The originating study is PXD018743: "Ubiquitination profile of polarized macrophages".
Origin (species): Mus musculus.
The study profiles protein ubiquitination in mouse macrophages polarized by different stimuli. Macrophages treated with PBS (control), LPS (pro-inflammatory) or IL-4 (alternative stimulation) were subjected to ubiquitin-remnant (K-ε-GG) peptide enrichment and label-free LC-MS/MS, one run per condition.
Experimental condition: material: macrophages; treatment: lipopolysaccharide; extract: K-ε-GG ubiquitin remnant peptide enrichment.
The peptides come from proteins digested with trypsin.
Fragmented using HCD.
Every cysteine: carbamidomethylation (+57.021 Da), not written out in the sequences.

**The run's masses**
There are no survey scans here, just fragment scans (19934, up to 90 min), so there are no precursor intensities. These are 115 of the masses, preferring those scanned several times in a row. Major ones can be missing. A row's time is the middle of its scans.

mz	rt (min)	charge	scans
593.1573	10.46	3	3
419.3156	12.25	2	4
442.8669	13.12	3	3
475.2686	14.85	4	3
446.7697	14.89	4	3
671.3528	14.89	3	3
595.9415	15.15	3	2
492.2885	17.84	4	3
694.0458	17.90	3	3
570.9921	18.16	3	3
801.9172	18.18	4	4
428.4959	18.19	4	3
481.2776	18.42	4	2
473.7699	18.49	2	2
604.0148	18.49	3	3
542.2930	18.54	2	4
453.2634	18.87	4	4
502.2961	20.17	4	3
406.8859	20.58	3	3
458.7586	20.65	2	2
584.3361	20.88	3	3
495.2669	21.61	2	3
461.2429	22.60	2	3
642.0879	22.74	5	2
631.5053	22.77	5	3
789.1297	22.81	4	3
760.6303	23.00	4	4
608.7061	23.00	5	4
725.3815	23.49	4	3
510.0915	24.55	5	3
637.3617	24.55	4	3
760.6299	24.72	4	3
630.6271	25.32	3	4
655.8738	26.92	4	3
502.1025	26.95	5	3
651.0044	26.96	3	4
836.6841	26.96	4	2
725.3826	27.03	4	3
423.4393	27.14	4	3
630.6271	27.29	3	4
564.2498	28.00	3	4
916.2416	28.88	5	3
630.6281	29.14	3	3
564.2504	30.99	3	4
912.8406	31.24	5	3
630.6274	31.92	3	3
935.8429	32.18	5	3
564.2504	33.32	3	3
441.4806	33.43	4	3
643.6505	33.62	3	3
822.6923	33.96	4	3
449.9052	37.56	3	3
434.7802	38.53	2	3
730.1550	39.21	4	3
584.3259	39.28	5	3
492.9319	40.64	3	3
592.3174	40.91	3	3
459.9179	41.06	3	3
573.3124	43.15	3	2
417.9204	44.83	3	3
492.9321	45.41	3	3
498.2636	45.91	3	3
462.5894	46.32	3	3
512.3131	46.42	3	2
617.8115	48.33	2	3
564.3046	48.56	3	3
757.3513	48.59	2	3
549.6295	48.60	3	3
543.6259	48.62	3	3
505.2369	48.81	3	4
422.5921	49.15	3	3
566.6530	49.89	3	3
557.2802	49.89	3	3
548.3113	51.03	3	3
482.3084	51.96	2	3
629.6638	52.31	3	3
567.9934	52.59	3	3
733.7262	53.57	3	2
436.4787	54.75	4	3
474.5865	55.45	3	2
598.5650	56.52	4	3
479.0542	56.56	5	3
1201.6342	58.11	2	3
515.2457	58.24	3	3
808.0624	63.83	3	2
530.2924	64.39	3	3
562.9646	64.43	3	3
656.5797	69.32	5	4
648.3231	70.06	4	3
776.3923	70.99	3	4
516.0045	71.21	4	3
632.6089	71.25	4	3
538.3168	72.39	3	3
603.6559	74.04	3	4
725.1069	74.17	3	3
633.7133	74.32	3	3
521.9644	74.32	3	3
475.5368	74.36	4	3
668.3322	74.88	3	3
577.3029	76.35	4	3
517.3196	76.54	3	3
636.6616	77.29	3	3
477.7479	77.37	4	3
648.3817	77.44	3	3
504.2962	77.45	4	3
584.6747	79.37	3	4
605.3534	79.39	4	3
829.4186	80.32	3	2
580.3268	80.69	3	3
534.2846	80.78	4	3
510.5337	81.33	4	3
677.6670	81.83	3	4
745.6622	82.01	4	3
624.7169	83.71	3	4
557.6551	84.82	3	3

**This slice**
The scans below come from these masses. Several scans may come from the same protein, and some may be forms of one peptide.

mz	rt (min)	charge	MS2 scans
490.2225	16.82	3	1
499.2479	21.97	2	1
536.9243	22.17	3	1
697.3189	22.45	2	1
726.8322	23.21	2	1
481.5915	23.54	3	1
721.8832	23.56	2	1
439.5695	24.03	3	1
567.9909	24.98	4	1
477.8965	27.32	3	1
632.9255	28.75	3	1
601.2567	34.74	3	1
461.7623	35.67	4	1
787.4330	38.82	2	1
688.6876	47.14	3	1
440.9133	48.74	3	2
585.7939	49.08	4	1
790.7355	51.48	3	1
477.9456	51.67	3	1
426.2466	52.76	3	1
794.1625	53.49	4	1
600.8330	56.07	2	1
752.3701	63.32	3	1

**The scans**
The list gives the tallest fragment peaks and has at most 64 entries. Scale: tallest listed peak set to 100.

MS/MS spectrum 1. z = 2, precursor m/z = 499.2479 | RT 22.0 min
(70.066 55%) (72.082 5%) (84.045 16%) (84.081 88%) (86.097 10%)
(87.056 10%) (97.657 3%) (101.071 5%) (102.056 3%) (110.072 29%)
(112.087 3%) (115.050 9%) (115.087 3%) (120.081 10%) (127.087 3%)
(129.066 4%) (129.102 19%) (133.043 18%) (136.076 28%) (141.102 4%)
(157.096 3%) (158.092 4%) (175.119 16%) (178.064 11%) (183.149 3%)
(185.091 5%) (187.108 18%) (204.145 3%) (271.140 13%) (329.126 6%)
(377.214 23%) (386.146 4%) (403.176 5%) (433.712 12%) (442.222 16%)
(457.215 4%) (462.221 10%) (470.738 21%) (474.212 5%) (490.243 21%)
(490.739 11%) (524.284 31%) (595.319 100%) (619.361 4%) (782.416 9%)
Interpreted peaks:
175.119 → y1+ +R
377.214 → y3+ +TT
524.284 → y4+ +F
595.319 → y5+ +A
403.176 → b2+ +CK(+114.04)
474.212 → b3+ +A
158.092 → y1-NH3+
386.146 → b2-NH3+
133.043 → a1+
490.243 → precursor-H2O++
490.739 → precursor-NH3++
112.087 → R-NH3 immonium
120.081 → F immonium
Putative peptide: CK(+114.04)AFTTR
Confidence: 0.95
Also possible: nothing close

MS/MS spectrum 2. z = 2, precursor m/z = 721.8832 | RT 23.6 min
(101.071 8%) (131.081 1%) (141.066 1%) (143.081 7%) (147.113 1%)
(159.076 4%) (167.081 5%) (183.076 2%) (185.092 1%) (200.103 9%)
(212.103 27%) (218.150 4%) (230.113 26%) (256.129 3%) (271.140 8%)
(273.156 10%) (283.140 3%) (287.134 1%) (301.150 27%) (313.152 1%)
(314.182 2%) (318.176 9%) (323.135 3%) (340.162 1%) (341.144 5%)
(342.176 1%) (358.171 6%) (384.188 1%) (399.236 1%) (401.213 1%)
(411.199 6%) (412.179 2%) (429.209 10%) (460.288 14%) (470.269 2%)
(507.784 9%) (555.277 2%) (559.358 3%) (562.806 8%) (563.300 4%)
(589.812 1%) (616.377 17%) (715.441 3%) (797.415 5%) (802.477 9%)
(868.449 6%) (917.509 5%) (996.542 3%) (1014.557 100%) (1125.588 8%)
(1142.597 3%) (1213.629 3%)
Interpreted peaks:
147.113 → y1+ +K
218.150 → y2+ +A
460.288 → y3+ +K(+114.04)
559.358 → y4+ +V
616.377 → y5+ +G
715.441 → y6+ +V
802.477 → y7+ +S
917.509 → y8+ +D
1014.557 → y9+ +P
507.784 → y9++
159.076 → b2+ +AS
230.113 → b3+ +A
301.150 → b4+ +A
429.209 → b5+ +Q
996.542 → y9-H2O+
1125.588 → y10-NH3+
562.806 → y10-H2O++
563.300 → y10-NH3++
141.066 → b2-H2O+
212.103 → b3-H2O+
283.140 → b4-H2O+
411.199 → b5-H2O+
412.179 → b5-NH3+
131.081 → a2+
273.156 → a4+
401.213 → a5+
143.081 → int. AA
200.103 → int. AQ
271.140 → int. AAQ
314.182 → int. K(+114.04)A
341.144 → int. QPD
358.171 → int. SAAQ
399.236 → int. GVK(+114.04)
470.269 → int. GVK(+114.04)A
555.277 → int. PDSVGV
101.071 → Q immonium
Putative peptide: ASAAQPDSVGVK(+114.04)AK
Confidence: 0.99
Also possible: nothing close

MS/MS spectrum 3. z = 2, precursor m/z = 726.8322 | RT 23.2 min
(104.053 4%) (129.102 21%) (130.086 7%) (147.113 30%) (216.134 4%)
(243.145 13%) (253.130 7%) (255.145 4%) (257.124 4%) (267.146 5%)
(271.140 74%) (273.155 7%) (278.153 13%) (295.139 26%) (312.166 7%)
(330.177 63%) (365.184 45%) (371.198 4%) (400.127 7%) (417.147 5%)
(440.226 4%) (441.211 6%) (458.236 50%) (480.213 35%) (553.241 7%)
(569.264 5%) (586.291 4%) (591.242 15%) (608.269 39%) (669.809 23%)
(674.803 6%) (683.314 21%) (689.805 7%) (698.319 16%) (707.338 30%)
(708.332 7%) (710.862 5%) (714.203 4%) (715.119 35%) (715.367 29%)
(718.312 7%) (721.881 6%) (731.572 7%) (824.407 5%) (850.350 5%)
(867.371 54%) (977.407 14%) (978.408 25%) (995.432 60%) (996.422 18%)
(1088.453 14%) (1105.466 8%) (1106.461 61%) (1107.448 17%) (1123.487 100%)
Interpreted peaks:
147.113 → y1+ +K
278.153 → y2+ +M
365.184 → y3+ +S
480.213 → y4+ +D
608.269 → y5+ +Q
707.338 → y6+ +V
867.371 → y7+ +C
995.432 → y8+ +Q
1123.487 → y9+ +Q
683.314 → y10++ +K(+114.04)
330.177 → b2+ +SK(+114.04)
458.236 → b3+ +Q
586.291 → b4+ +Q
129.102 → y1-H2O+
130.086 → y1-NH3+
591.242 → y5-NH3+
850.350 → y7-NH3+
977.407 → y8-H2O+
978.408 → y8-NH3+
1105.466 → y9-H2O+
1106.461 → y9-NH3+
553.241 → y9-H2O++
674.803 → y10-NH3++
312.166 → b2-H2O+
440.226 → b3-H2O+
441.211 → b3-NH3+
569.264 → b4-NH3+
718.312 → precursor-NH3++
257.124 → int. QQ
104.053 → M immonium
Putative peptide: SK(+114.04)QQCVQDSMK
Confidence: 0.99
Also possible: nothing close

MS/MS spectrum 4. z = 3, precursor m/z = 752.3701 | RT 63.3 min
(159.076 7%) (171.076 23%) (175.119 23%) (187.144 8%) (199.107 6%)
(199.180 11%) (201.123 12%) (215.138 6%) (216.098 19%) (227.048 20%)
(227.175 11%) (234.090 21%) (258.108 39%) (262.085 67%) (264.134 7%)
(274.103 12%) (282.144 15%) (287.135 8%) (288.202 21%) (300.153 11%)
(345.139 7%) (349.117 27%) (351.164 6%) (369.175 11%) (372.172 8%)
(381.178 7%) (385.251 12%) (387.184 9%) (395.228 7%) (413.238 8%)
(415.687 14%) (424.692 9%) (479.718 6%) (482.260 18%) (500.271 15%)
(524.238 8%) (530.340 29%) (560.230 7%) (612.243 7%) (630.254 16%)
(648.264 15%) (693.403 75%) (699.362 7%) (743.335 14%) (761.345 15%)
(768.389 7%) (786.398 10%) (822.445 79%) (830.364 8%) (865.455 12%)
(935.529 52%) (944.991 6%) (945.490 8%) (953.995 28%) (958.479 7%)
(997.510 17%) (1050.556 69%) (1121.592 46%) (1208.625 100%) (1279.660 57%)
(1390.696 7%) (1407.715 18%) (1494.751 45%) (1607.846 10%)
Interpreted peaks:
175.119 → y1+ +R
288.202 → y2+ +L
530.340 → y3+ +K(+114.04)
693.403 → y4+ +Y
822.445 → y5+ +E
935.529 → y6+ +L
1050.556 → y7+ +D
1121.592 → y8+ +A
1208.625 → y9+ +S
1279.660 → y10+ +A
1407.715 → y11+ +Q
1494.751 → y12+ +S
1607.846 → y13+ +L
953.995 → y16++ +PTT
997.510 → y17++ +S
262.085 → b2+ +TC
349.117 → b3+ +S
648.264 → b6+ +PTT
761.345 → b7+ +L
1390.696 → y11-NH3+
944.991 → y16-H2O++
945.490 → y16-NH3++
630.254 → b6-H2O+
743.335 → b7-H2O+
830.364 → b8-H2O+
234.090 → a2+
159.076 → int. AS
187.144 → int. TL-CO
199.107 → int. PT
201.123 → int. LS
215.138 → int. TL
216.098 → int. SQ
274.103 → int. SAD
282.144 → int. PTT-H2O
287.135 → int. SQA
300.153 → int. PTT
345.139 → int. ASAD
387.184 → int. SPTT
413.238 → int. PTTL
500.271 → int. PTTLS
Putative peptide: TCSPTTLSQASADLEYK(+114.04)LR
Confidence: 0.99
Also possible: nothing close

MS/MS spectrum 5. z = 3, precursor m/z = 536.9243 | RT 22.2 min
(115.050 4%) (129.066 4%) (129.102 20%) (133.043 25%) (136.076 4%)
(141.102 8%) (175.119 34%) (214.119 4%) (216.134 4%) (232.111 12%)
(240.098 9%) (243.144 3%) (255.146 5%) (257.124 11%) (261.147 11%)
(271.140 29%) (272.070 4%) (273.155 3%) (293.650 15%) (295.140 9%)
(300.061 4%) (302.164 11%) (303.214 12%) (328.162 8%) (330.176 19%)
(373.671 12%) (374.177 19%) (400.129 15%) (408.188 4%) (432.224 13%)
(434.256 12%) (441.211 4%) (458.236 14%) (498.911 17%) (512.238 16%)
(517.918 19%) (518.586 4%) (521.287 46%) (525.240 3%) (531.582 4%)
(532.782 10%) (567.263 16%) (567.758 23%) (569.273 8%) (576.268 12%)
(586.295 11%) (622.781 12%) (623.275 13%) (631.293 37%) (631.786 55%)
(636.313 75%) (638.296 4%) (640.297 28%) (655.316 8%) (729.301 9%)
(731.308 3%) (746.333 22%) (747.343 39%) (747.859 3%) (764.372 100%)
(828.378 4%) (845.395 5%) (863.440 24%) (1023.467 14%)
Relative to scan 3, the neutral mass is about 156.10 Da heavier. Recurring here: that scan's b2+, b3+ and b4+. Moved by the same mass: that scan's y1+ to 303.214 (y2+ here), y2+ to 434.256 (y3+ here), y3+ to 521.287 (y4+ here), y4+ to 636.313 (y5+ here), y5+ to 764.372 (y6+ here).
Interpreted peaks:
175.119 → y1+ +R
303.214 → y2+ +K
434.256 → y3+ +M
521.287 → y4+ +S
261.147 → y4++
636.313 → y5+ +D
764.372 → y6+ +Q
863.440 → y7+ +V
432.224 → y7++
1023.467 → y8+ +C
512.238 → y8++
576.268 → y9++ +Q
640.297 → y10++ +Q
330.176 → b2+ +SK(+114.04)
458.236 → b3+ +Q
586.295 → b4+ +Q
293.650 → b4++
746.333 → b5+ +C
373.671 → b5++
845.395 → b6+ +V
747.343 → y6-NH3+
374.177 → y6-NH3++
567.263 → y9-H2O++
567.758 → y9-NH3++
631.293 → y10-H2O++
631.786 → y10-NH3++
441.211 → b3-NH3+
569.273 → b4-NH3+
729.301 → b5-NH3+
257.124 → int. QQ
133.043 → C(cam) immonium
Putative peptide: SK(+114.04)QQCVQDSMKR
Confidence: 0.99
Also possible: nothing close

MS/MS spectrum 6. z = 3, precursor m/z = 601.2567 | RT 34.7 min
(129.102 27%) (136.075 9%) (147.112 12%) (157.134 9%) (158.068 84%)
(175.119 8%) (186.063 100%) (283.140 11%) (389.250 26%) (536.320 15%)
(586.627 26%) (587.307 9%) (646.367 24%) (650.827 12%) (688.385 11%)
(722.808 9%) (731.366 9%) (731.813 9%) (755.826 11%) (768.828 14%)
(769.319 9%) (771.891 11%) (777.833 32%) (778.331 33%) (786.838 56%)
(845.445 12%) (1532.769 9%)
Interpreted peaks: no assignments
Putative peptide: unassigned

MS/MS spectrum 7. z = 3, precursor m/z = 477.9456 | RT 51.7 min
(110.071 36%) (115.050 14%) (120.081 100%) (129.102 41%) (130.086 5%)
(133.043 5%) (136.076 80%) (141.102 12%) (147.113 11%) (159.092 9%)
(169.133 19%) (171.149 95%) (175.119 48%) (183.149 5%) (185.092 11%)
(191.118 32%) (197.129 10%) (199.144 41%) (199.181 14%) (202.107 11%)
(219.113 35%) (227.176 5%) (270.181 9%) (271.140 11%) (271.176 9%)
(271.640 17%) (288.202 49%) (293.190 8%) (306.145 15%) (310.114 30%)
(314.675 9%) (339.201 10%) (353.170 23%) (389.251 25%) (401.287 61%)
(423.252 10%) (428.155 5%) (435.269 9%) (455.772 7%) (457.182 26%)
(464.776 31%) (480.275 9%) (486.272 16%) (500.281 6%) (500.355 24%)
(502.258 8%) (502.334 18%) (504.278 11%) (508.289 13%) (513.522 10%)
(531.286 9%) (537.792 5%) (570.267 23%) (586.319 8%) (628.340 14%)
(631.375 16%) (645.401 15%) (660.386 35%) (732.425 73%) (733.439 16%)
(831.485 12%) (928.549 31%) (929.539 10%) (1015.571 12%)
Interpreted peaks:
147.113 → y1+ +K
389.251 → y2+ +K(+114.04)
502.334 → y3+ +L
631.375 → y4+ +E
732.425 → y5+ +T
831.485 → y6+ +V
928.549 → y7+ +P
464.776 → y7++
1015.571 → y8+ +S
508.289 → y8++
199.144 → b2+ +VV
270.181 → b3+ +A
504.278 → b5+ +FS
129.102 → y1-H2O+
130.086 → y1-NH3+
455.772 → y7-H2O++
486.272 → b5-H2O+
171.149 → a2+
306.145 → int. AFS
586.319 → int. TELK(+114.04)
120.081 → F immonium
Putative peptide: VVAFSPVTELK(+114.04)K
Confidence: 0.99
Also possible: nothing close

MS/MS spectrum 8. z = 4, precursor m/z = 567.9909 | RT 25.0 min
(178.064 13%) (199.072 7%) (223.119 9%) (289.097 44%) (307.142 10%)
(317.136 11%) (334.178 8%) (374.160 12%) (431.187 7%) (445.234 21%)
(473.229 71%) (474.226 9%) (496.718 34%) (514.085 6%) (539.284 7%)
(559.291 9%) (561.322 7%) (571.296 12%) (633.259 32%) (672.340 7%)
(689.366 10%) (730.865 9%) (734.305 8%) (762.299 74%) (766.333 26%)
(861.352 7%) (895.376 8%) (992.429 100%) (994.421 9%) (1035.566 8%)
Interpreted peaks:
307.142 → y2+ +CK
766.333 → y5+ +CGK(+114.04)
895.376 → y6+ +E
992.429 → y7+ +P
496.718 → y7++
317.136 → b2+ +RC
374.160 → b3+ +G
473.229 → b4+ +V
633.259 → b5+ +C
762.299 → b6+ +E
431.187 → b7++ +V
445.234 → a4+
734.305 → a6+
289.097 → int. CQ
Putative peptide: RCGVCEVCQQPECGK(+114.04)CK
Confidence: 0.99
Also possible: nothing close

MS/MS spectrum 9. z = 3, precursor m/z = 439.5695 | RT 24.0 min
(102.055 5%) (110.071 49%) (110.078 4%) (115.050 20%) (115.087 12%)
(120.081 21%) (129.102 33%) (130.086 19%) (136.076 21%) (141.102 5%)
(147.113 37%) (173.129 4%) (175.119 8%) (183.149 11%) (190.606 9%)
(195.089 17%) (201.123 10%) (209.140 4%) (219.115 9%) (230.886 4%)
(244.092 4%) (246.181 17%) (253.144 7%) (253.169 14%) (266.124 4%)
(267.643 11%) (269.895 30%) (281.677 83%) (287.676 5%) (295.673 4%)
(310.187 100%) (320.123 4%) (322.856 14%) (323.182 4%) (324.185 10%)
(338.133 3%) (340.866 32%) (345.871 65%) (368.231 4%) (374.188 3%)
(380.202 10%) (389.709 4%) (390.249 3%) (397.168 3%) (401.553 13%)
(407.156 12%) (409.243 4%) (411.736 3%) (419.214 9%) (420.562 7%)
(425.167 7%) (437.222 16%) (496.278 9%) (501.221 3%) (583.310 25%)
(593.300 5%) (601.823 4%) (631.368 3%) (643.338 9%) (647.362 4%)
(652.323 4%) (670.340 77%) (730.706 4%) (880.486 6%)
Interpreted peaks:
147.113 → y1+ +K
246.181 → y2+ +V
409.243 → y3+ +Y
496.278 → y4+ +S
583.310 → y5+ +S
670.340 → y6+ +S
880.486 → y8+ +PI
195.089 → b2+ +HG
437.222 → b3+ +K(+114.04)
219.115 → b3++
267.643 → b4++ +P
647.362 → b5+ +I
324.185 → b5++
129.102 → y1-H2O+
130.086 → y1-NH3+
652.323 → y6-H2O+
419.214 → b3-H2O+
320.123 → int. SSY-H2O
338.133 → int. SSY
425.167 → int. SSSY
110.071 → H immonium
136.076 → Y immonium
Putative peptide: HGK(+114.04)PISSSYVK
Confidence: 0.99
Also possible: nothing close

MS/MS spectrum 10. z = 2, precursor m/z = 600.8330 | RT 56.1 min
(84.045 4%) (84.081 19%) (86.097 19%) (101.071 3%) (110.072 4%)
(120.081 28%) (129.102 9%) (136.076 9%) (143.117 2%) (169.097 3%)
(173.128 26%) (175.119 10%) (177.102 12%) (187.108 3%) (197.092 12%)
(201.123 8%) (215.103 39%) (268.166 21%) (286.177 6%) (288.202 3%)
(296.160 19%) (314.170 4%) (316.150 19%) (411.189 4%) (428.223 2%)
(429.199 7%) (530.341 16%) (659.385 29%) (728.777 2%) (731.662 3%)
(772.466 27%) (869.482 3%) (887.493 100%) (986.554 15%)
Interpreted peaks:
175.119 → y1+ +R
288.202 → y2+ +L
530.341 → y3+ +K(+114.04)
659.385 → y4+ +E
772.466 → y5+ +L
887.493 → y6+ +D
986.554 → y7+ +V
215.103 → b2+ +(+42.01)-AT
314.170 → b3+ +V
429.199 → b4+ +D
869.482 → y6-H2O+
197.092 → b2-H2O+
296.160 → b3-H2O+
411.189 → b4-H2O+
187.108 → a2+
286.177 → a3+
173.128 → int. TV-CO
201.123 → int. TV
316.150 → int. TVD
84.045 → E-H2O immonium
86.097 → L/I immonium
Putative peptide: (+42.01)-ATVDLEK(+114.04)LR
Confidence: 0.99
Also possible: nothing close

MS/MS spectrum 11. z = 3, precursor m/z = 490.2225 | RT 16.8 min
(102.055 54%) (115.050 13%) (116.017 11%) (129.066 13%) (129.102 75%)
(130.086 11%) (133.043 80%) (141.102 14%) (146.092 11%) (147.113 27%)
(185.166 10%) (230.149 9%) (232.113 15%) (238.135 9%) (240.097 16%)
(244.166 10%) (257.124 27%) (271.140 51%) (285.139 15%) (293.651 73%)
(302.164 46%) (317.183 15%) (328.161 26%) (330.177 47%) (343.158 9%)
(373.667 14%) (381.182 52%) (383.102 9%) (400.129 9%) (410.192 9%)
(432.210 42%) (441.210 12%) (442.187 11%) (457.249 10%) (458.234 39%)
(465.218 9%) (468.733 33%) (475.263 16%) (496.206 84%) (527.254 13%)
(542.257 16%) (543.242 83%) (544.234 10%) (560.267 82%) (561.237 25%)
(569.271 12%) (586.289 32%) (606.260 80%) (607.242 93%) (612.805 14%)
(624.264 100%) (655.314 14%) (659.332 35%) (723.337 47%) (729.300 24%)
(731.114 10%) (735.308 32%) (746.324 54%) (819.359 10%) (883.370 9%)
Compared with scan 3, this peptide measures about 16.00 Da heavier. Recurring here: that scan's b2+, b3+, b4+ and y1+. Moved by the same mass: scan 3's y3+ to 381.182, y4+ to 496.206, y5+ to 624.264, y6+ to 723.337, y7+ to 883.370.
Interpreted peaks:
147.113 → y1+ +K
381.182 → y3+ +SM(+15.99)
496.206 → y4+ +D
624.264 → y5+ +Q
723.337 → y6+ +V
883.370 → y7+ +C
442.187 → y7++
330.177 → b2+ +SK(+114.04)
458.234 → b3+ +Q
586.289 → b4+ +Q
293.651 → b4++
746.324 → b5+ +C
373.667 → b5++
129.102 → y1-H2O+
130.086 → y1-NH3+
230.149 → y2-CH4SO+
317.183 → y3-CH4SO+
432.210 → y4-CH4SO+
240.097 → y4-NH3++
560.267 → y5-CH4SO+
606.260 → y5-H2O+
607.242 → y5-NH3+
659.332 → y6-CH4SO+
561.237 → y9-H2O++
441.210 → b3-NH3+
569.271 → b4-NH3+
285.139 → b4-NH3++
729.300 → b5-NH3+
257.124 → int. QQ
343.158 → int. VQD
133.043 → C(cam) immonium
Putative peptide: SK(+114.04)QQCVQDSM(+15.99)K
Confidence: 0.99
Also possible: nothing close

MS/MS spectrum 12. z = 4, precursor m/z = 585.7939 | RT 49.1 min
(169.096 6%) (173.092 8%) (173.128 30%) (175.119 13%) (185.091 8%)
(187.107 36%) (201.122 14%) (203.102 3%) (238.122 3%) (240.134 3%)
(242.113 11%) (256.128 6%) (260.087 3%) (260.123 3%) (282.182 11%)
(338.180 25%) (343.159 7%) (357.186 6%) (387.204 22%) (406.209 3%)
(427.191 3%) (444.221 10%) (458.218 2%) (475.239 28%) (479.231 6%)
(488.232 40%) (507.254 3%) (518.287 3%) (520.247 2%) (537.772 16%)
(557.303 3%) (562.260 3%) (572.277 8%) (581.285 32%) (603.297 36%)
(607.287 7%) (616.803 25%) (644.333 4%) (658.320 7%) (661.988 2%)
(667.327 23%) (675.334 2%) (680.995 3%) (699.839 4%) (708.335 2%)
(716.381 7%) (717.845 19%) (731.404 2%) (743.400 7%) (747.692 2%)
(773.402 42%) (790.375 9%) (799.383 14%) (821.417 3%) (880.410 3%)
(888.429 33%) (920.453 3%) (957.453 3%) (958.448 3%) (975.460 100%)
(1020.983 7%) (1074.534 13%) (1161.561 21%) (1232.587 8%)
Interpreted peaks:
175.119 → y1+ +R
338.180 → y2+ +Y
475.239 → y3+ +H
238.122 → y3++
603.297 → y4+ +Q
716.381 → y5+ +L
773.402 → y6+ +G
387.204 → y6++
888.429 → y7+ +D
975.460 → y8+ +S
488.232 → y8++
1074.534 → y9+ +V
537.772 → y9++
1161.561 → y10+ +S
581.285 → y10++
1232.587 → y11+ +A
616.803 → y11++
667.327 → y12++ +T
717.845 → y13++ +T
799.383 → y14++ +Y
920.453 → y15++ +K(+114.04)
1020.983 → y17++ +SN
680.995 → y17+++
747.692 → y19+++ +SL
187.107 → b2+ +VS
743.400 → b6+
458.218 → y3-NH3+
957.453 → y8-H2O+
958.448 → y8-NH3+
479.231 → y8-H2O++
572.277 → y10-H2O++
658.320 → y12-H2O++
790.375 → y14-H2O++
169.096 → b2-H2O+
282.182 → b3-H2O+
173.092 → int. TA
173.128 → int. SL-CO
185.091 → int. TT-H2O
201.122 → int. SL
203.102 → int. TT
242.113 → int. TAS-H2O
260.087 → int. SDG
260.123 → int. TAS
357.186 → int. NK(+114.04)
406.209 → int. K(+114.04)Y
444.221 → int. SNK(+114.04)
507.254 → int. K(+114.04)YT
520.247 → int. NK(+114.04)Y
557.303 → int. LSNK(+114.04)
Putative peptide: VSLSNK(+114.04)YTTASVSDGLQHYR
Confidence: 0.99
Also possible: nothing close

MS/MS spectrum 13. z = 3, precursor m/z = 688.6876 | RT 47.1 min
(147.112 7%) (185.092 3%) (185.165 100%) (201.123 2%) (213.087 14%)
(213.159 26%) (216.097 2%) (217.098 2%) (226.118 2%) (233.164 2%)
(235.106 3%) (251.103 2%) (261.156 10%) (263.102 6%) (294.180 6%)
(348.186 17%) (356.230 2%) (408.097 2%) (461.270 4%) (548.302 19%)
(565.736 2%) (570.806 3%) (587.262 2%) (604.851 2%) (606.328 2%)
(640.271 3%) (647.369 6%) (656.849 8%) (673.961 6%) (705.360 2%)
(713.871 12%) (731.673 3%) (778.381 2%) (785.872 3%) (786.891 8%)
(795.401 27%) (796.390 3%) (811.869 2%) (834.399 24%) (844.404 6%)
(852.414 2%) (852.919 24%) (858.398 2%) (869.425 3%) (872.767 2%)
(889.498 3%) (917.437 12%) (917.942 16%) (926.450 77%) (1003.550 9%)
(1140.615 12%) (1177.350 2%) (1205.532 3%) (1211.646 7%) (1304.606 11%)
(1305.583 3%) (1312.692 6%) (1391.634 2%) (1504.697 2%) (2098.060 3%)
Interpreted peaks:
147.112 → y1+ +K
261.156 → y2+ +N
348.186 → y3+ +S
461.270 → y4+ +L
548.302 → y5+ +S
647.369 → y6+ +V
1003.550 → y8+ +NK(+114.04)
1140.615 → y9+ +H
570.806 → y9++
1211.646 → y10+ +A
606.328 → y10++
1312.692 → y11+ +T
656.849 → y11++
713.871 → y12++ +N
795.401 → y13++ +Y
852.919 → y14++ +D
926.450 → y15++ +F
213.159 → b2+ +VI
705.360 → y12-NH3++
786.891 → y13-NH3++
844.404 → y14-NH3++
917.437 → y15-H2O++
917.942 → y15-NH3++
185.165 → a2+
201.123 → int. SL
216.097 → int. NT
235.106 → int. FD-CO
263.102 → int. FD
Putative peptide: VIFDYNTAHNK(+114.04)VSLSNK
Confidence: 0.99
Also possible: nothing close

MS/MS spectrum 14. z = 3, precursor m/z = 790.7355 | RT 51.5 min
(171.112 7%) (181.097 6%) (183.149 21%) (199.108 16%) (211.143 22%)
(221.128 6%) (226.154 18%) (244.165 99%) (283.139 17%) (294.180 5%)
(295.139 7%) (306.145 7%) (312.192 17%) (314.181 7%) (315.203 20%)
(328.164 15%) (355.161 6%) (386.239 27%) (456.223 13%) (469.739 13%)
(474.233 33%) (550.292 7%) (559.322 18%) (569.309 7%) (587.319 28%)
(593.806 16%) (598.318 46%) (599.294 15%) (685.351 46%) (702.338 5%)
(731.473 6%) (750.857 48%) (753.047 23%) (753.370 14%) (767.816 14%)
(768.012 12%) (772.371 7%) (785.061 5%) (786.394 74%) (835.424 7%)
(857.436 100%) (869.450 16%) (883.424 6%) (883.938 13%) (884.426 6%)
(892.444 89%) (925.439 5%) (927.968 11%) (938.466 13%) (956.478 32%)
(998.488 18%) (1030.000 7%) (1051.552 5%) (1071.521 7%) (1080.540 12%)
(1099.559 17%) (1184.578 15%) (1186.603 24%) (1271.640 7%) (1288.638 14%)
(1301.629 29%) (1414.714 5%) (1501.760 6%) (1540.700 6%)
Interpreted peaks:
244.165 → y2+ +PK
315.203 → y3+ +A
386.239 → y4+ +A
598.318 → y6+ +PD
685.351 → y7+ +S
786.394 → y8+ +T
857.436 → y9+ +A
1099.559 → y10+ +K(+114.04)
550.292 → y10++
1186.603 → y11+ +S
593.806 → y11++
1301.629 → y12+ +D
1414.714 → y13+ +L
1501.760 → y14+ +S
892.444 → y17++ +PGQ
927.968 → y18++ +A
1030.000 → y20++ +FG
1080.540 → y21++ +T
211.143 → b2+ +LP
312.192 → b3+ +T
587.319 → b6+ +FGA
869.450 → b9+ +PGQ
956.478 → b10+ +S
1184.578 → b12+ +LD
1271.640 → b13+ +S
226.154 → y2-H2O+
883.938 → y17-NH3++
1071.521 → y21-H2O++
294.180 → b3-H2O+
569.309 → b6-H2O+
938.466 → b10-H2O+
1051.552 → b11-H2O+
183.149 → a2+
559.322 → a6+
785.061 → precursor-NH3+++
171.112 → int. PT-CO
181.097 → int. PT-H2O
199.108 → int. PT
283.139 → int. PGQ
306.145 → int. TFG
314.181 → int. K(+114.04)A
355.161 → int. PDAA
474.233 → int. PTFGA
Putative peptide: LPTFGAPGQSLDSK(+114.04)ATSPDAAPK
Confidence: 0.99
Also possible: nothing close

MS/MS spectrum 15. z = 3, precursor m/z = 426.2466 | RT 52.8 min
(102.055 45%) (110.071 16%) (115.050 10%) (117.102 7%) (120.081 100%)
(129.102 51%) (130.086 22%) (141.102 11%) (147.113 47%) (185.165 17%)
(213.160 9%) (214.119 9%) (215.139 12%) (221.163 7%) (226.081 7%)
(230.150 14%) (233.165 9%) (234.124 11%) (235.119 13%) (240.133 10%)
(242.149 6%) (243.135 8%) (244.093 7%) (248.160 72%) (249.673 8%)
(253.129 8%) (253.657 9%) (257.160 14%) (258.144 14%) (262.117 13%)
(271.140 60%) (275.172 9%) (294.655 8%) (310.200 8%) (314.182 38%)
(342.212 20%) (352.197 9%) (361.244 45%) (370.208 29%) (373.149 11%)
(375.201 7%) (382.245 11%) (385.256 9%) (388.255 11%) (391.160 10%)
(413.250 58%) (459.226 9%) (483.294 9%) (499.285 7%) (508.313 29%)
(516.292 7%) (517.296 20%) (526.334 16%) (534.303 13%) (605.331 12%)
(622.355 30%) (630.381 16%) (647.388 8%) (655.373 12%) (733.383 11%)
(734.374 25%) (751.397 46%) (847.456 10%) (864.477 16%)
Interpreted peaks:
147.113 → y1+ +K
248.160 → y2+ +T
361.244 → y3+ +L
508.313 → y4+ +F
622.355 → y5+ +N
751.397 → y6+ +E
864.477 → y7+ +L
314.182 → b2+ +AK(+114.04)
413.250 → b3+ +V
526.334 → b4+ +L
655.373 → b5+ +E
129.102 → y1-H2O+
130.086 → y1-NH3+
230.150 → y2-H2O+
605.331 → y5-NH3+
733.383 → y6-H2O+
734.374 → y6-NH3+
847.456 → y7-NH3+
385.256 → a3+
185.165 → int. VL-CO
213.160 → int. VL
215.139 → int. LT
226.081 → int. EN-H2O
234.124 → int. NF-CO
243.135 → int. LE
244.093 → int. EN
262.117 → int. NF
342.212 → int. K(+114.04)V
373.149 → int. ENF-H2O
375.201 → int. NFL
391.160 → int. ENF
102.055 → E immonium
120.081 → F immonium
Putative peptide: AK(+114.04)VLENFLTK
Confidence: 0.99
Also possible: nothing close
Probable second peptide in the scan: LPHSVLLEIQK, charge 3, m/z 426.26; its peaks: y2+ 275.172, y3+ 388.255, y4+ 517.296, b5+ 534.303, y5+ 630.381, b6+ 647.388

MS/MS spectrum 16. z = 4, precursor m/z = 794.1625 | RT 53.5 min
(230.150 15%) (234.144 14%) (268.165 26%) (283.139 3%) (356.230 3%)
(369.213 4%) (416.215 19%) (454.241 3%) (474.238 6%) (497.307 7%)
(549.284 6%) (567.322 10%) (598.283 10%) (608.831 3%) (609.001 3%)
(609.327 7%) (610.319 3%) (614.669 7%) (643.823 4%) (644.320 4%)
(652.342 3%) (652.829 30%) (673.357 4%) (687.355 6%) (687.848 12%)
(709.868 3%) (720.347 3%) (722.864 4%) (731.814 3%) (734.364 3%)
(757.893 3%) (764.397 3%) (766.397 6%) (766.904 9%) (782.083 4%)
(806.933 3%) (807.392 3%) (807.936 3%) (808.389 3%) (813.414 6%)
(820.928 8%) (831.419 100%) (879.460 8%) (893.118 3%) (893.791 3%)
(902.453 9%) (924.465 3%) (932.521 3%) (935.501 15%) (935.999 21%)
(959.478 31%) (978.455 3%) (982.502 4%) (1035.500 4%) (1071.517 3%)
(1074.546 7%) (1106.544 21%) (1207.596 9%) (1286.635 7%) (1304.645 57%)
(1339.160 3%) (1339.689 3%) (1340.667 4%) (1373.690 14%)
Interpreted peaks:
234.144 → y2+ +SK
549.284 → y5+ +SLD
734.364 → y7+ +GQ
831.419 → y8+ +P
416.215 → y8++
902.453 → y9+ +A
959.478 → y10+ +G
1106.544 → y11+ +F
1207.596 → y12+ +T
1304.645 → y13+ +P
652.829 → y13++
935.999 → y17++
1339.160 → y25++
893.118 → y25+++
230.150 → b2+ +KT
497.307 → b5+ +PVA
932.521 → b10+
608.831 → b12++ +HF
652.342 → b13++ +S
757.893 → b15++ +PN
935.501 → b17++ +K(+114.04)L
813.414 → y8-H2O+
644.320 → y13-NH3++
1286.635 → b13-NH3+
643.823 → b13-NH3++
268.165 → int. PVA
283.139 → int. PGQ
356.230 → int. K(+114.04)L
369.213 → int. TPVA
454.241 → int. PNK(+114.04)
567.322 → int. PNK(+114.04)L
598.283 → int. PGQSLD
Putative peptide: KTPVAPGPPSHFSPNK(+114.04)LPTFGAPGQSLDSK
Confidence: 0.99
Also possible: nothing close

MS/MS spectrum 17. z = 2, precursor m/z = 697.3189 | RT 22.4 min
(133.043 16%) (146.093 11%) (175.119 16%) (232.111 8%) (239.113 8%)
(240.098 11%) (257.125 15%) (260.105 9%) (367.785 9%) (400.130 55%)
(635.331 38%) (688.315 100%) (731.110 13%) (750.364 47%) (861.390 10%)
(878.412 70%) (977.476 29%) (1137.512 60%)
Interpreted peaks:
175.119 → y1+ +R
635.331 → y4+ +SMK(+114.04)
750.364 → y5+ +D
878.412 → y6+ +Q
977.476 → y7+ +V
1137.512 → y8+ +C
257.125 → b2+ +QQ
861.390 → y6-NH3+
239.113 → b2-H2O+
240.098 → b2-NH3+
400.130 → b3-NH3+
688.315 → precursor-H2O++
232.111 → int. CV-CO
260.105 → int. CV
133.043 → C(cam) immonium
Putative peptide: QQCVQDSMK(+114.04)R
Confidence: 0.99
Also possible: nothing close

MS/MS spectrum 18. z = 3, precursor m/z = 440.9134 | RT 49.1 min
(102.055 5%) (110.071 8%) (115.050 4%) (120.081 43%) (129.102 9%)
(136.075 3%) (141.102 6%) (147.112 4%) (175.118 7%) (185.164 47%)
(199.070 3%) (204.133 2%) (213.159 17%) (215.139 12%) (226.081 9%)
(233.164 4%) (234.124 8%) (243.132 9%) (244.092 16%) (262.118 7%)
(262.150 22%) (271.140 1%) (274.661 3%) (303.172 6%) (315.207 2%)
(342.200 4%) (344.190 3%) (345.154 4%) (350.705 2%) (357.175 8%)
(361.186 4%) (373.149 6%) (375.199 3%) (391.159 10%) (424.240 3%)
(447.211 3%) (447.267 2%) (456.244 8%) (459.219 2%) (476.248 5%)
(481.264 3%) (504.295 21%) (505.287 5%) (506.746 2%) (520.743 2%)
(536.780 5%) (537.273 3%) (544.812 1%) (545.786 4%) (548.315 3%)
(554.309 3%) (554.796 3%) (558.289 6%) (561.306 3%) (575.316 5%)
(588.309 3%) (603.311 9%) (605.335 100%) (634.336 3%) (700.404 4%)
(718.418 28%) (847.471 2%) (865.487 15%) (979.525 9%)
Interpreted peaks:
175.118 → y1+ +R
262.150 → y2+ +S
605.335 → y4+ +TK(+114.04)
303.172 → y4++
718.418 → y5+ +L
865.487 → y6+ +F
979.525 → y7+ +N
213.159 → b2+ +VL
342.200 → b3+ +E
456.244 → b4+ +N
603.311 → b5+ +F
588.309 → y4-NH3+
700.404 → y5-H2O+
350.705 → y5-H2O++
847.471 → y6-H2O+
424.240 → y6-H2O++
481.264 → y7-H2O++
545.786 → y8-H2O++
185.164 → a2+
575.316 → a5+
215.139 → int. LT
226.081 → int. EN-H2O
234.124 → int. NF-CO
243.132 → int. LE
244.092 → int. EN
262.118 → int. NF
344.190 → int. TK(+114.04)
357.175 → int. LEN
373.149 → int. ENF-H2O
375.199 → int. NFL
391.159 → int. ENF
476.248 → int. NFLT
102.055 → E immonium
120.081 → F immonium
Putative peptide: VLENFLTK(+114.04)SR
Confidence: 0.99
Also possible: nothing close

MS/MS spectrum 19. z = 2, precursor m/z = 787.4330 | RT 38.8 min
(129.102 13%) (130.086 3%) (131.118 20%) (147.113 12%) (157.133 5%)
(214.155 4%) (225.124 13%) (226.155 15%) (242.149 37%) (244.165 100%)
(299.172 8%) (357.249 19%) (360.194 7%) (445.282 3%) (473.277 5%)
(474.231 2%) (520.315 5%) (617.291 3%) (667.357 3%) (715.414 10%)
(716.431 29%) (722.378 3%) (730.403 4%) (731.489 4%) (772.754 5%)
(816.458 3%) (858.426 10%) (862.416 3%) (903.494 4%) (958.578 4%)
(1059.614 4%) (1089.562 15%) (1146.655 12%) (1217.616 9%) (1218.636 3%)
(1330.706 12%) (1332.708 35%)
Interpreted peaks:
147.113 → y1+ +K
244.165 → y2+ +P
357.249 → y3+ +I
520.315 → y4+ +Y
716.431 → y6+ +PV
958.578 → y7+ +K(+114.04)
1059.614 → y8+ +T
1146.655 → y9+ +S
1332.708 → y11+ +GE
242.149 → b2+ +LQ
299.172 → b3+ +G
858.426 → b7+
1217.616 → b10+ +PVY
1330.706 → b11+ +I
129.102 → y1-H2O+
130.086 → y1-NH3+
226.155 → y2-H2O+
722.378 → y12-NH3++
225.124 → b2-NH3+
214.155 → a2+
360.194 → int. PVY
473.277 → int. PVYI
Putative peptide: LQGESTK(+114.04)PVYIPK
Confidence: 0.99
Also possible: nothing close

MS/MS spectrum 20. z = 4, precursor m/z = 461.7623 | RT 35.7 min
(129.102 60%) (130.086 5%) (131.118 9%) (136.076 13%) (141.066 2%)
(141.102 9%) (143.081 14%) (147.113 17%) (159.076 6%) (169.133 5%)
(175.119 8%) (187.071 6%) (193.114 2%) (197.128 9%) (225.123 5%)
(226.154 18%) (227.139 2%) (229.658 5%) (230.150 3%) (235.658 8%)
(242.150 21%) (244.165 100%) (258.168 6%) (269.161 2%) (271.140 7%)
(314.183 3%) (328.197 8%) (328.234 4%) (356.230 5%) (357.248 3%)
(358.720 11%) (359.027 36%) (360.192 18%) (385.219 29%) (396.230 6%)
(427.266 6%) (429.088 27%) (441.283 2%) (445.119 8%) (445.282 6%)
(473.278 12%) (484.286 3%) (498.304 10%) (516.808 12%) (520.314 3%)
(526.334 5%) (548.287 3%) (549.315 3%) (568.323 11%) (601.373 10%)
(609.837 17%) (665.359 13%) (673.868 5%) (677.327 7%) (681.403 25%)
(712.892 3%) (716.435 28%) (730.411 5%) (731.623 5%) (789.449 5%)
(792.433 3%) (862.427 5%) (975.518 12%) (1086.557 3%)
Compared with scan 19, this peptide measures about 270.17 Da heavier. The peaks in common include scan 19's y1+, y2+, y3+, y4+ and y6+.
Interpreted peaks:
147.113 → y1+ +K
244.165 → y2+ +P
357.248 → y3+ +I
520.314 → y4+ +Y
716.435 → y6+ +PV
358.720 → y6++
516.808 → y9++ +STK
609.837 → y11++ +GE
673.868 → y12++ +Q
730.411 → y13++ +L
143.081 → b2+ +AA
385.219 → b3+ +K(+114.04)
193.114 → b3++
498.304 → b4+ +L
129.102 → y1-H2O+
130.086 → y1-NH3+
226.154 → y2-H2O+
227.139 → y2-NH3+
665.359 → y12-NH3++
159.076 → int. GE-CO
169.133 → int. PV-CO
187.071 → int. GE
197.128 → int. PV
230.150 → int. TK
242.150 → int. LQ
314.183 → int. AK(+114.04)
328.234 → int. K(+114.04)L-CO
356.230 → int. K(+114.04)L
360.192 → int. PVY
427.266 → int. AK(+114.04)L
473.278 → int. PVYI
484.286 → int. K(+114.04)LQ
136.076 → Y immonium
Putative peptide: AAK(+114.04)LQGESTKPVYIPK
Confidence: 0.99
Also possible: nothing close

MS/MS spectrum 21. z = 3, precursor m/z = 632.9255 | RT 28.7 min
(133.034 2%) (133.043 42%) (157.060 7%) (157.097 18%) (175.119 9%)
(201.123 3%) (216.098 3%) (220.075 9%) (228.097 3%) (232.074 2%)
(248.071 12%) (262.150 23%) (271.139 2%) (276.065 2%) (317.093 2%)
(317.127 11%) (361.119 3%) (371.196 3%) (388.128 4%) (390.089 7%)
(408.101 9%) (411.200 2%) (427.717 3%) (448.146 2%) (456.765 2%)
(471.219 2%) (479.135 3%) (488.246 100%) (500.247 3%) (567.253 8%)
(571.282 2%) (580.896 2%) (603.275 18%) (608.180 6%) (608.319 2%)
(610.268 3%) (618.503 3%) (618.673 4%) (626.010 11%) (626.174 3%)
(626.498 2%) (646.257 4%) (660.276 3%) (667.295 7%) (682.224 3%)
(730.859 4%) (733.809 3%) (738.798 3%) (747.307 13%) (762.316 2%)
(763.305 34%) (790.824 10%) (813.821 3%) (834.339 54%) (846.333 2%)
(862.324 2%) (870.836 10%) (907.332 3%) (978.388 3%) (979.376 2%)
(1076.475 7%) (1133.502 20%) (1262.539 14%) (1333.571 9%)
Interpreted peaks:
175.119 → y1+ +R
262.150 → y2+ +S
488.246 → y4+ +PE
603.275 → y5+ +D
763.305 → y6+ +C
834.339 → y7+ +A
1076.475 → y8+ +K(+114.04)
1133.502 → y9+ +G
567.253 → y9++
1262.539 → y10+ +E
1333.571 → y11+ +A
667.295 → y11++
747.307 → y12++ +C
790.824 → y13++ +S
870.836 → y14++ +C
580.896 → y14+++
157.097 → b2+ +GV
317.127 → b3+ +C
471.219 → y4-NH3+
738.798 → y12-NH3++
862.324 → y14-NH3++
220.075 → int. CS-CO
232.074 → int. CA
248.071 → int. CS
276.065 → int. CD
361.119 → int. CAE
390.089 → int. CSC-H2O
408.101 → int. CSC
448.146 → int. SCAE
479.135 → int. CSCA
500.247 → int. AEGK(+114.04)
133.043 → C(cam) immonium
Putative peptide: GVCSCAEGK(+114.04)ACDPESR
Confidence: 0.99
Also possible: nothing close

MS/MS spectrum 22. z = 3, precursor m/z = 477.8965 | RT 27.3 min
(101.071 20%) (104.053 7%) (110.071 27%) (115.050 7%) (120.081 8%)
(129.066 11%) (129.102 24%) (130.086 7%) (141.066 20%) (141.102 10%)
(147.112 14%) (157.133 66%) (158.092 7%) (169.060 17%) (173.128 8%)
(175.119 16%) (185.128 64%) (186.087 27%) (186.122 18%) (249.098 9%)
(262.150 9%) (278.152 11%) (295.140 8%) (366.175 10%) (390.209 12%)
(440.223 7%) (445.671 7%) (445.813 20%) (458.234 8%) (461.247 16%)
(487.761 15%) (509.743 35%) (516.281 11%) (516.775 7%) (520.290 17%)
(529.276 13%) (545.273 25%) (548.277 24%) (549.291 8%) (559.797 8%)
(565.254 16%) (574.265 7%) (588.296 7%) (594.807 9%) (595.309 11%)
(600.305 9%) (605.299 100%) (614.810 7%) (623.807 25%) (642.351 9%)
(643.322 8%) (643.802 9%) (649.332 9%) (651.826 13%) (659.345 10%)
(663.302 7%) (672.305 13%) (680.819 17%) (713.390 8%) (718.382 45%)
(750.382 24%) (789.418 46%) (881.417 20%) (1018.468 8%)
Interpreted peaks:
147.112 → y1+ +K
278.152 → y2+ +M
520.290 → y3+ +K(+114.04)
649.332 → y4+ +E
750.382 → y5+ +T
881.417 → y6+ +M
509.743 → y7++ +H
574.265 → y8++ +E
680.819 → y10++ +NV
186.087 → b2+ +AN
129.102 → y1-H2O+
130.086 → y1-NH3+
565.254 → y8-H2O++
672.305 → y10-NH3++
169.060 → b2-NH3+
158.092 → a2+
366.175 → int. VEH
104.053 → M immonium
110.071 → H immonium
Putative peptide: ANVEHMTEK(+114.04)MK
Confidence: 0.99
Also possible: nothing close

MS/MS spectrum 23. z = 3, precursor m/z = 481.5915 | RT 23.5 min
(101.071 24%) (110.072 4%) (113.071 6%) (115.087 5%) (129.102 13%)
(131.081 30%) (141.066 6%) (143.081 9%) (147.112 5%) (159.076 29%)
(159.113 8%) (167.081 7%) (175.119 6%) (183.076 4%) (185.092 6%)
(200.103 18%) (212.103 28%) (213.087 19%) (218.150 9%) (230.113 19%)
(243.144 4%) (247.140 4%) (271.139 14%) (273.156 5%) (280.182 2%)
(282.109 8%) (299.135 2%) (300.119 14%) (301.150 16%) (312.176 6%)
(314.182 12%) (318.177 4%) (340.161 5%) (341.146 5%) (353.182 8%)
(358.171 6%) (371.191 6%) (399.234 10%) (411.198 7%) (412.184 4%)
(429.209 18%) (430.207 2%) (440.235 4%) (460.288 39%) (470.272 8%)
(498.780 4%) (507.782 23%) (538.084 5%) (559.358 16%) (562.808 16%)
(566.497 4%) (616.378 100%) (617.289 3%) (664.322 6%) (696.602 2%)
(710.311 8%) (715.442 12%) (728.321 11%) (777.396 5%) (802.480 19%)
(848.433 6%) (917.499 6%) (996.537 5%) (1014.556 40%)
The same neutral mass as scan 2, at another charge and at about the same time. Shared peaks include scan 2's y3+, y4+, y5+, y6+, y7+, y8+, y9+ and y9++.
Interpreted peaks:
147.112 → y1+ +K
218.150 → y2+ +A
460.288 → y3+ +K(+114.04)
559.358 → y4+ +V
280.182 → y4++
616.378 → y5+ +G
715.442 → y6+ +V
802.480 → y7+ +S
917.499 → y8+ +D
1014.556 → y9+ +P
507.782 → y9++
159.076 → b2+ +AS
230.113 → b3+ +A
301.150 → b4+ +A
429.209 → b5+ +Q
728.321 → b8+ +PDS
129.102 → y1-H2O+
996.537 → y9-H2O+
498.780 → y9-H2O++
562.808 → y10-H2O++
141.066 → b2-H2O+
212.103 → b3-H2O+
411.198 → b5-H2O+
412.184 → b5-NH3+
710.311 → b8-H2O+
131.081 → a2+
273.156 → a4+
115.087 → int. AA-CO
143.081 → int. AA
185.092 → int. PD-CO
200.103 → int. AQ
213.087 → int. PD
271.139 → int. AAQ
282.109 → int. PDS-H2O
300.119 → int. PDS
314.182 → int. K(+114.04)A
341.146 → int. QPD
358.171 → int. SAAQ
399.234 → int. GVK(+114.04)
470.272 → int. GVK(+114.04)A
101.071 → Q immonium
Putative peptide: ASAAQPDSVGVK(+114.04)AK
Confidence: 0.99
Also possible: nothing close

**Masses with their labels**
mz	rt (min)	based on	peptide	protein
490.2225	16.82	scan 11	SK(+114.04)QQCVQDSM(+15.99)K	Trim25
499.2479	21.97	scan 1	CK(+114.04)AFTTR	Pfkl
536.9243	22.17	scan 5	SK(+114.04)QQCVQDSMKR	Trim25
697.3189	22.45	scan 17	QQCVQDSMK(+114.04)R	Trim25
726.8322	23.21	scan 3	SK(+114.04)QQCVQDSMK	Trim25
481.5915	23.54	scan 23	ASAAQPDSVGVK(+114.04)AK	Trim25
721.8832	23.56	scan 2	ASAAQPDSVGVK(+114.04)AK	Trim25
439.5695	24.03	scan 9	HGK(+114.04)PISSSYVK	Pfkl
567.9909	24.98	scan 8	RCGVCEVCQQPECGK(+114.04)CK	Dnmt1
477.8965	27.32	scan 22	ANVEHMTEK(+114.04)MK	Pfkl
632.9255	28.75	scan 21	GVCSCAEGK(+114.04)ACDPESR	Dnmt1
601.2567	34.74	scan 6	unknown	-
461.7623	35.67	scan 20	AAK(+114.04)LQGESTKPVYIPK	Trim25
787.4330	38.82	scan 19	LQGESTK(+114.04)PVYIPK	Trim25
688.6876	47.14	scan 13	VIFDYNTAHNK(+114.04)VSLSNK	Trim25
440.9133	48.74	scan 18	VLENFLTK(+114.04)SR	Trim25
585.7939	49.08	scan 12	VSLSNK(+114.04)YTTASVSDGLQHYR	Trim25
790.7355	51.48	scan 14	LPTFGAPGQSLDSK(+114.04)ATSPDAAPK	Trim25
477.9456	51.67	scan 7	VVAFSPVTELK(+114.04)K	Pfkl
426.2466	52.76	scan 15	AK(+114.04)VLENFLTK	Trim25
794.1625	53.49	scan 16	KTPVAPGPPSHFSPNK(+114.04)LPTFGAPGQSLDSK	Trim25
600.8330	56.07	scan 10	(+42.01)-ATVDLEK(+114.04)LR	Pfkl
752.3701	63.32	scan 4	TCSPTTLSQASADLEYK(+114.04)LR	Trim25

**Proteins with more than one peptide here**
- Scans 1, 7, 9, 10 and 22: 5 peptides of ATP-dependent 6-phosphofructokinase, liver type (Pfkl, P12382). These scans cover residues 2-10, 89-95, 270-280, 606-616 and 716-727 of its 780 residues.
- Scans 2, 3, 4, 5, 11, 12, 13, 14, 15, 16, 17, 18, 19, 20 and 23: 13 peptides of E3 ubiquitin/ISG15 ligase TRIM25 (Trim25, Q61510). These scans cover residues 184-202, 224-235, 310-325, 392-454 and 464-494 of its 634 residues.
- Scans 8 and 21: 2 peptides of DNA (cytosine-5)-methyltransferase 1 (Dnmt1, P13864). These scans cover residues 655-671 and 1477-1492 of its 1620 residues.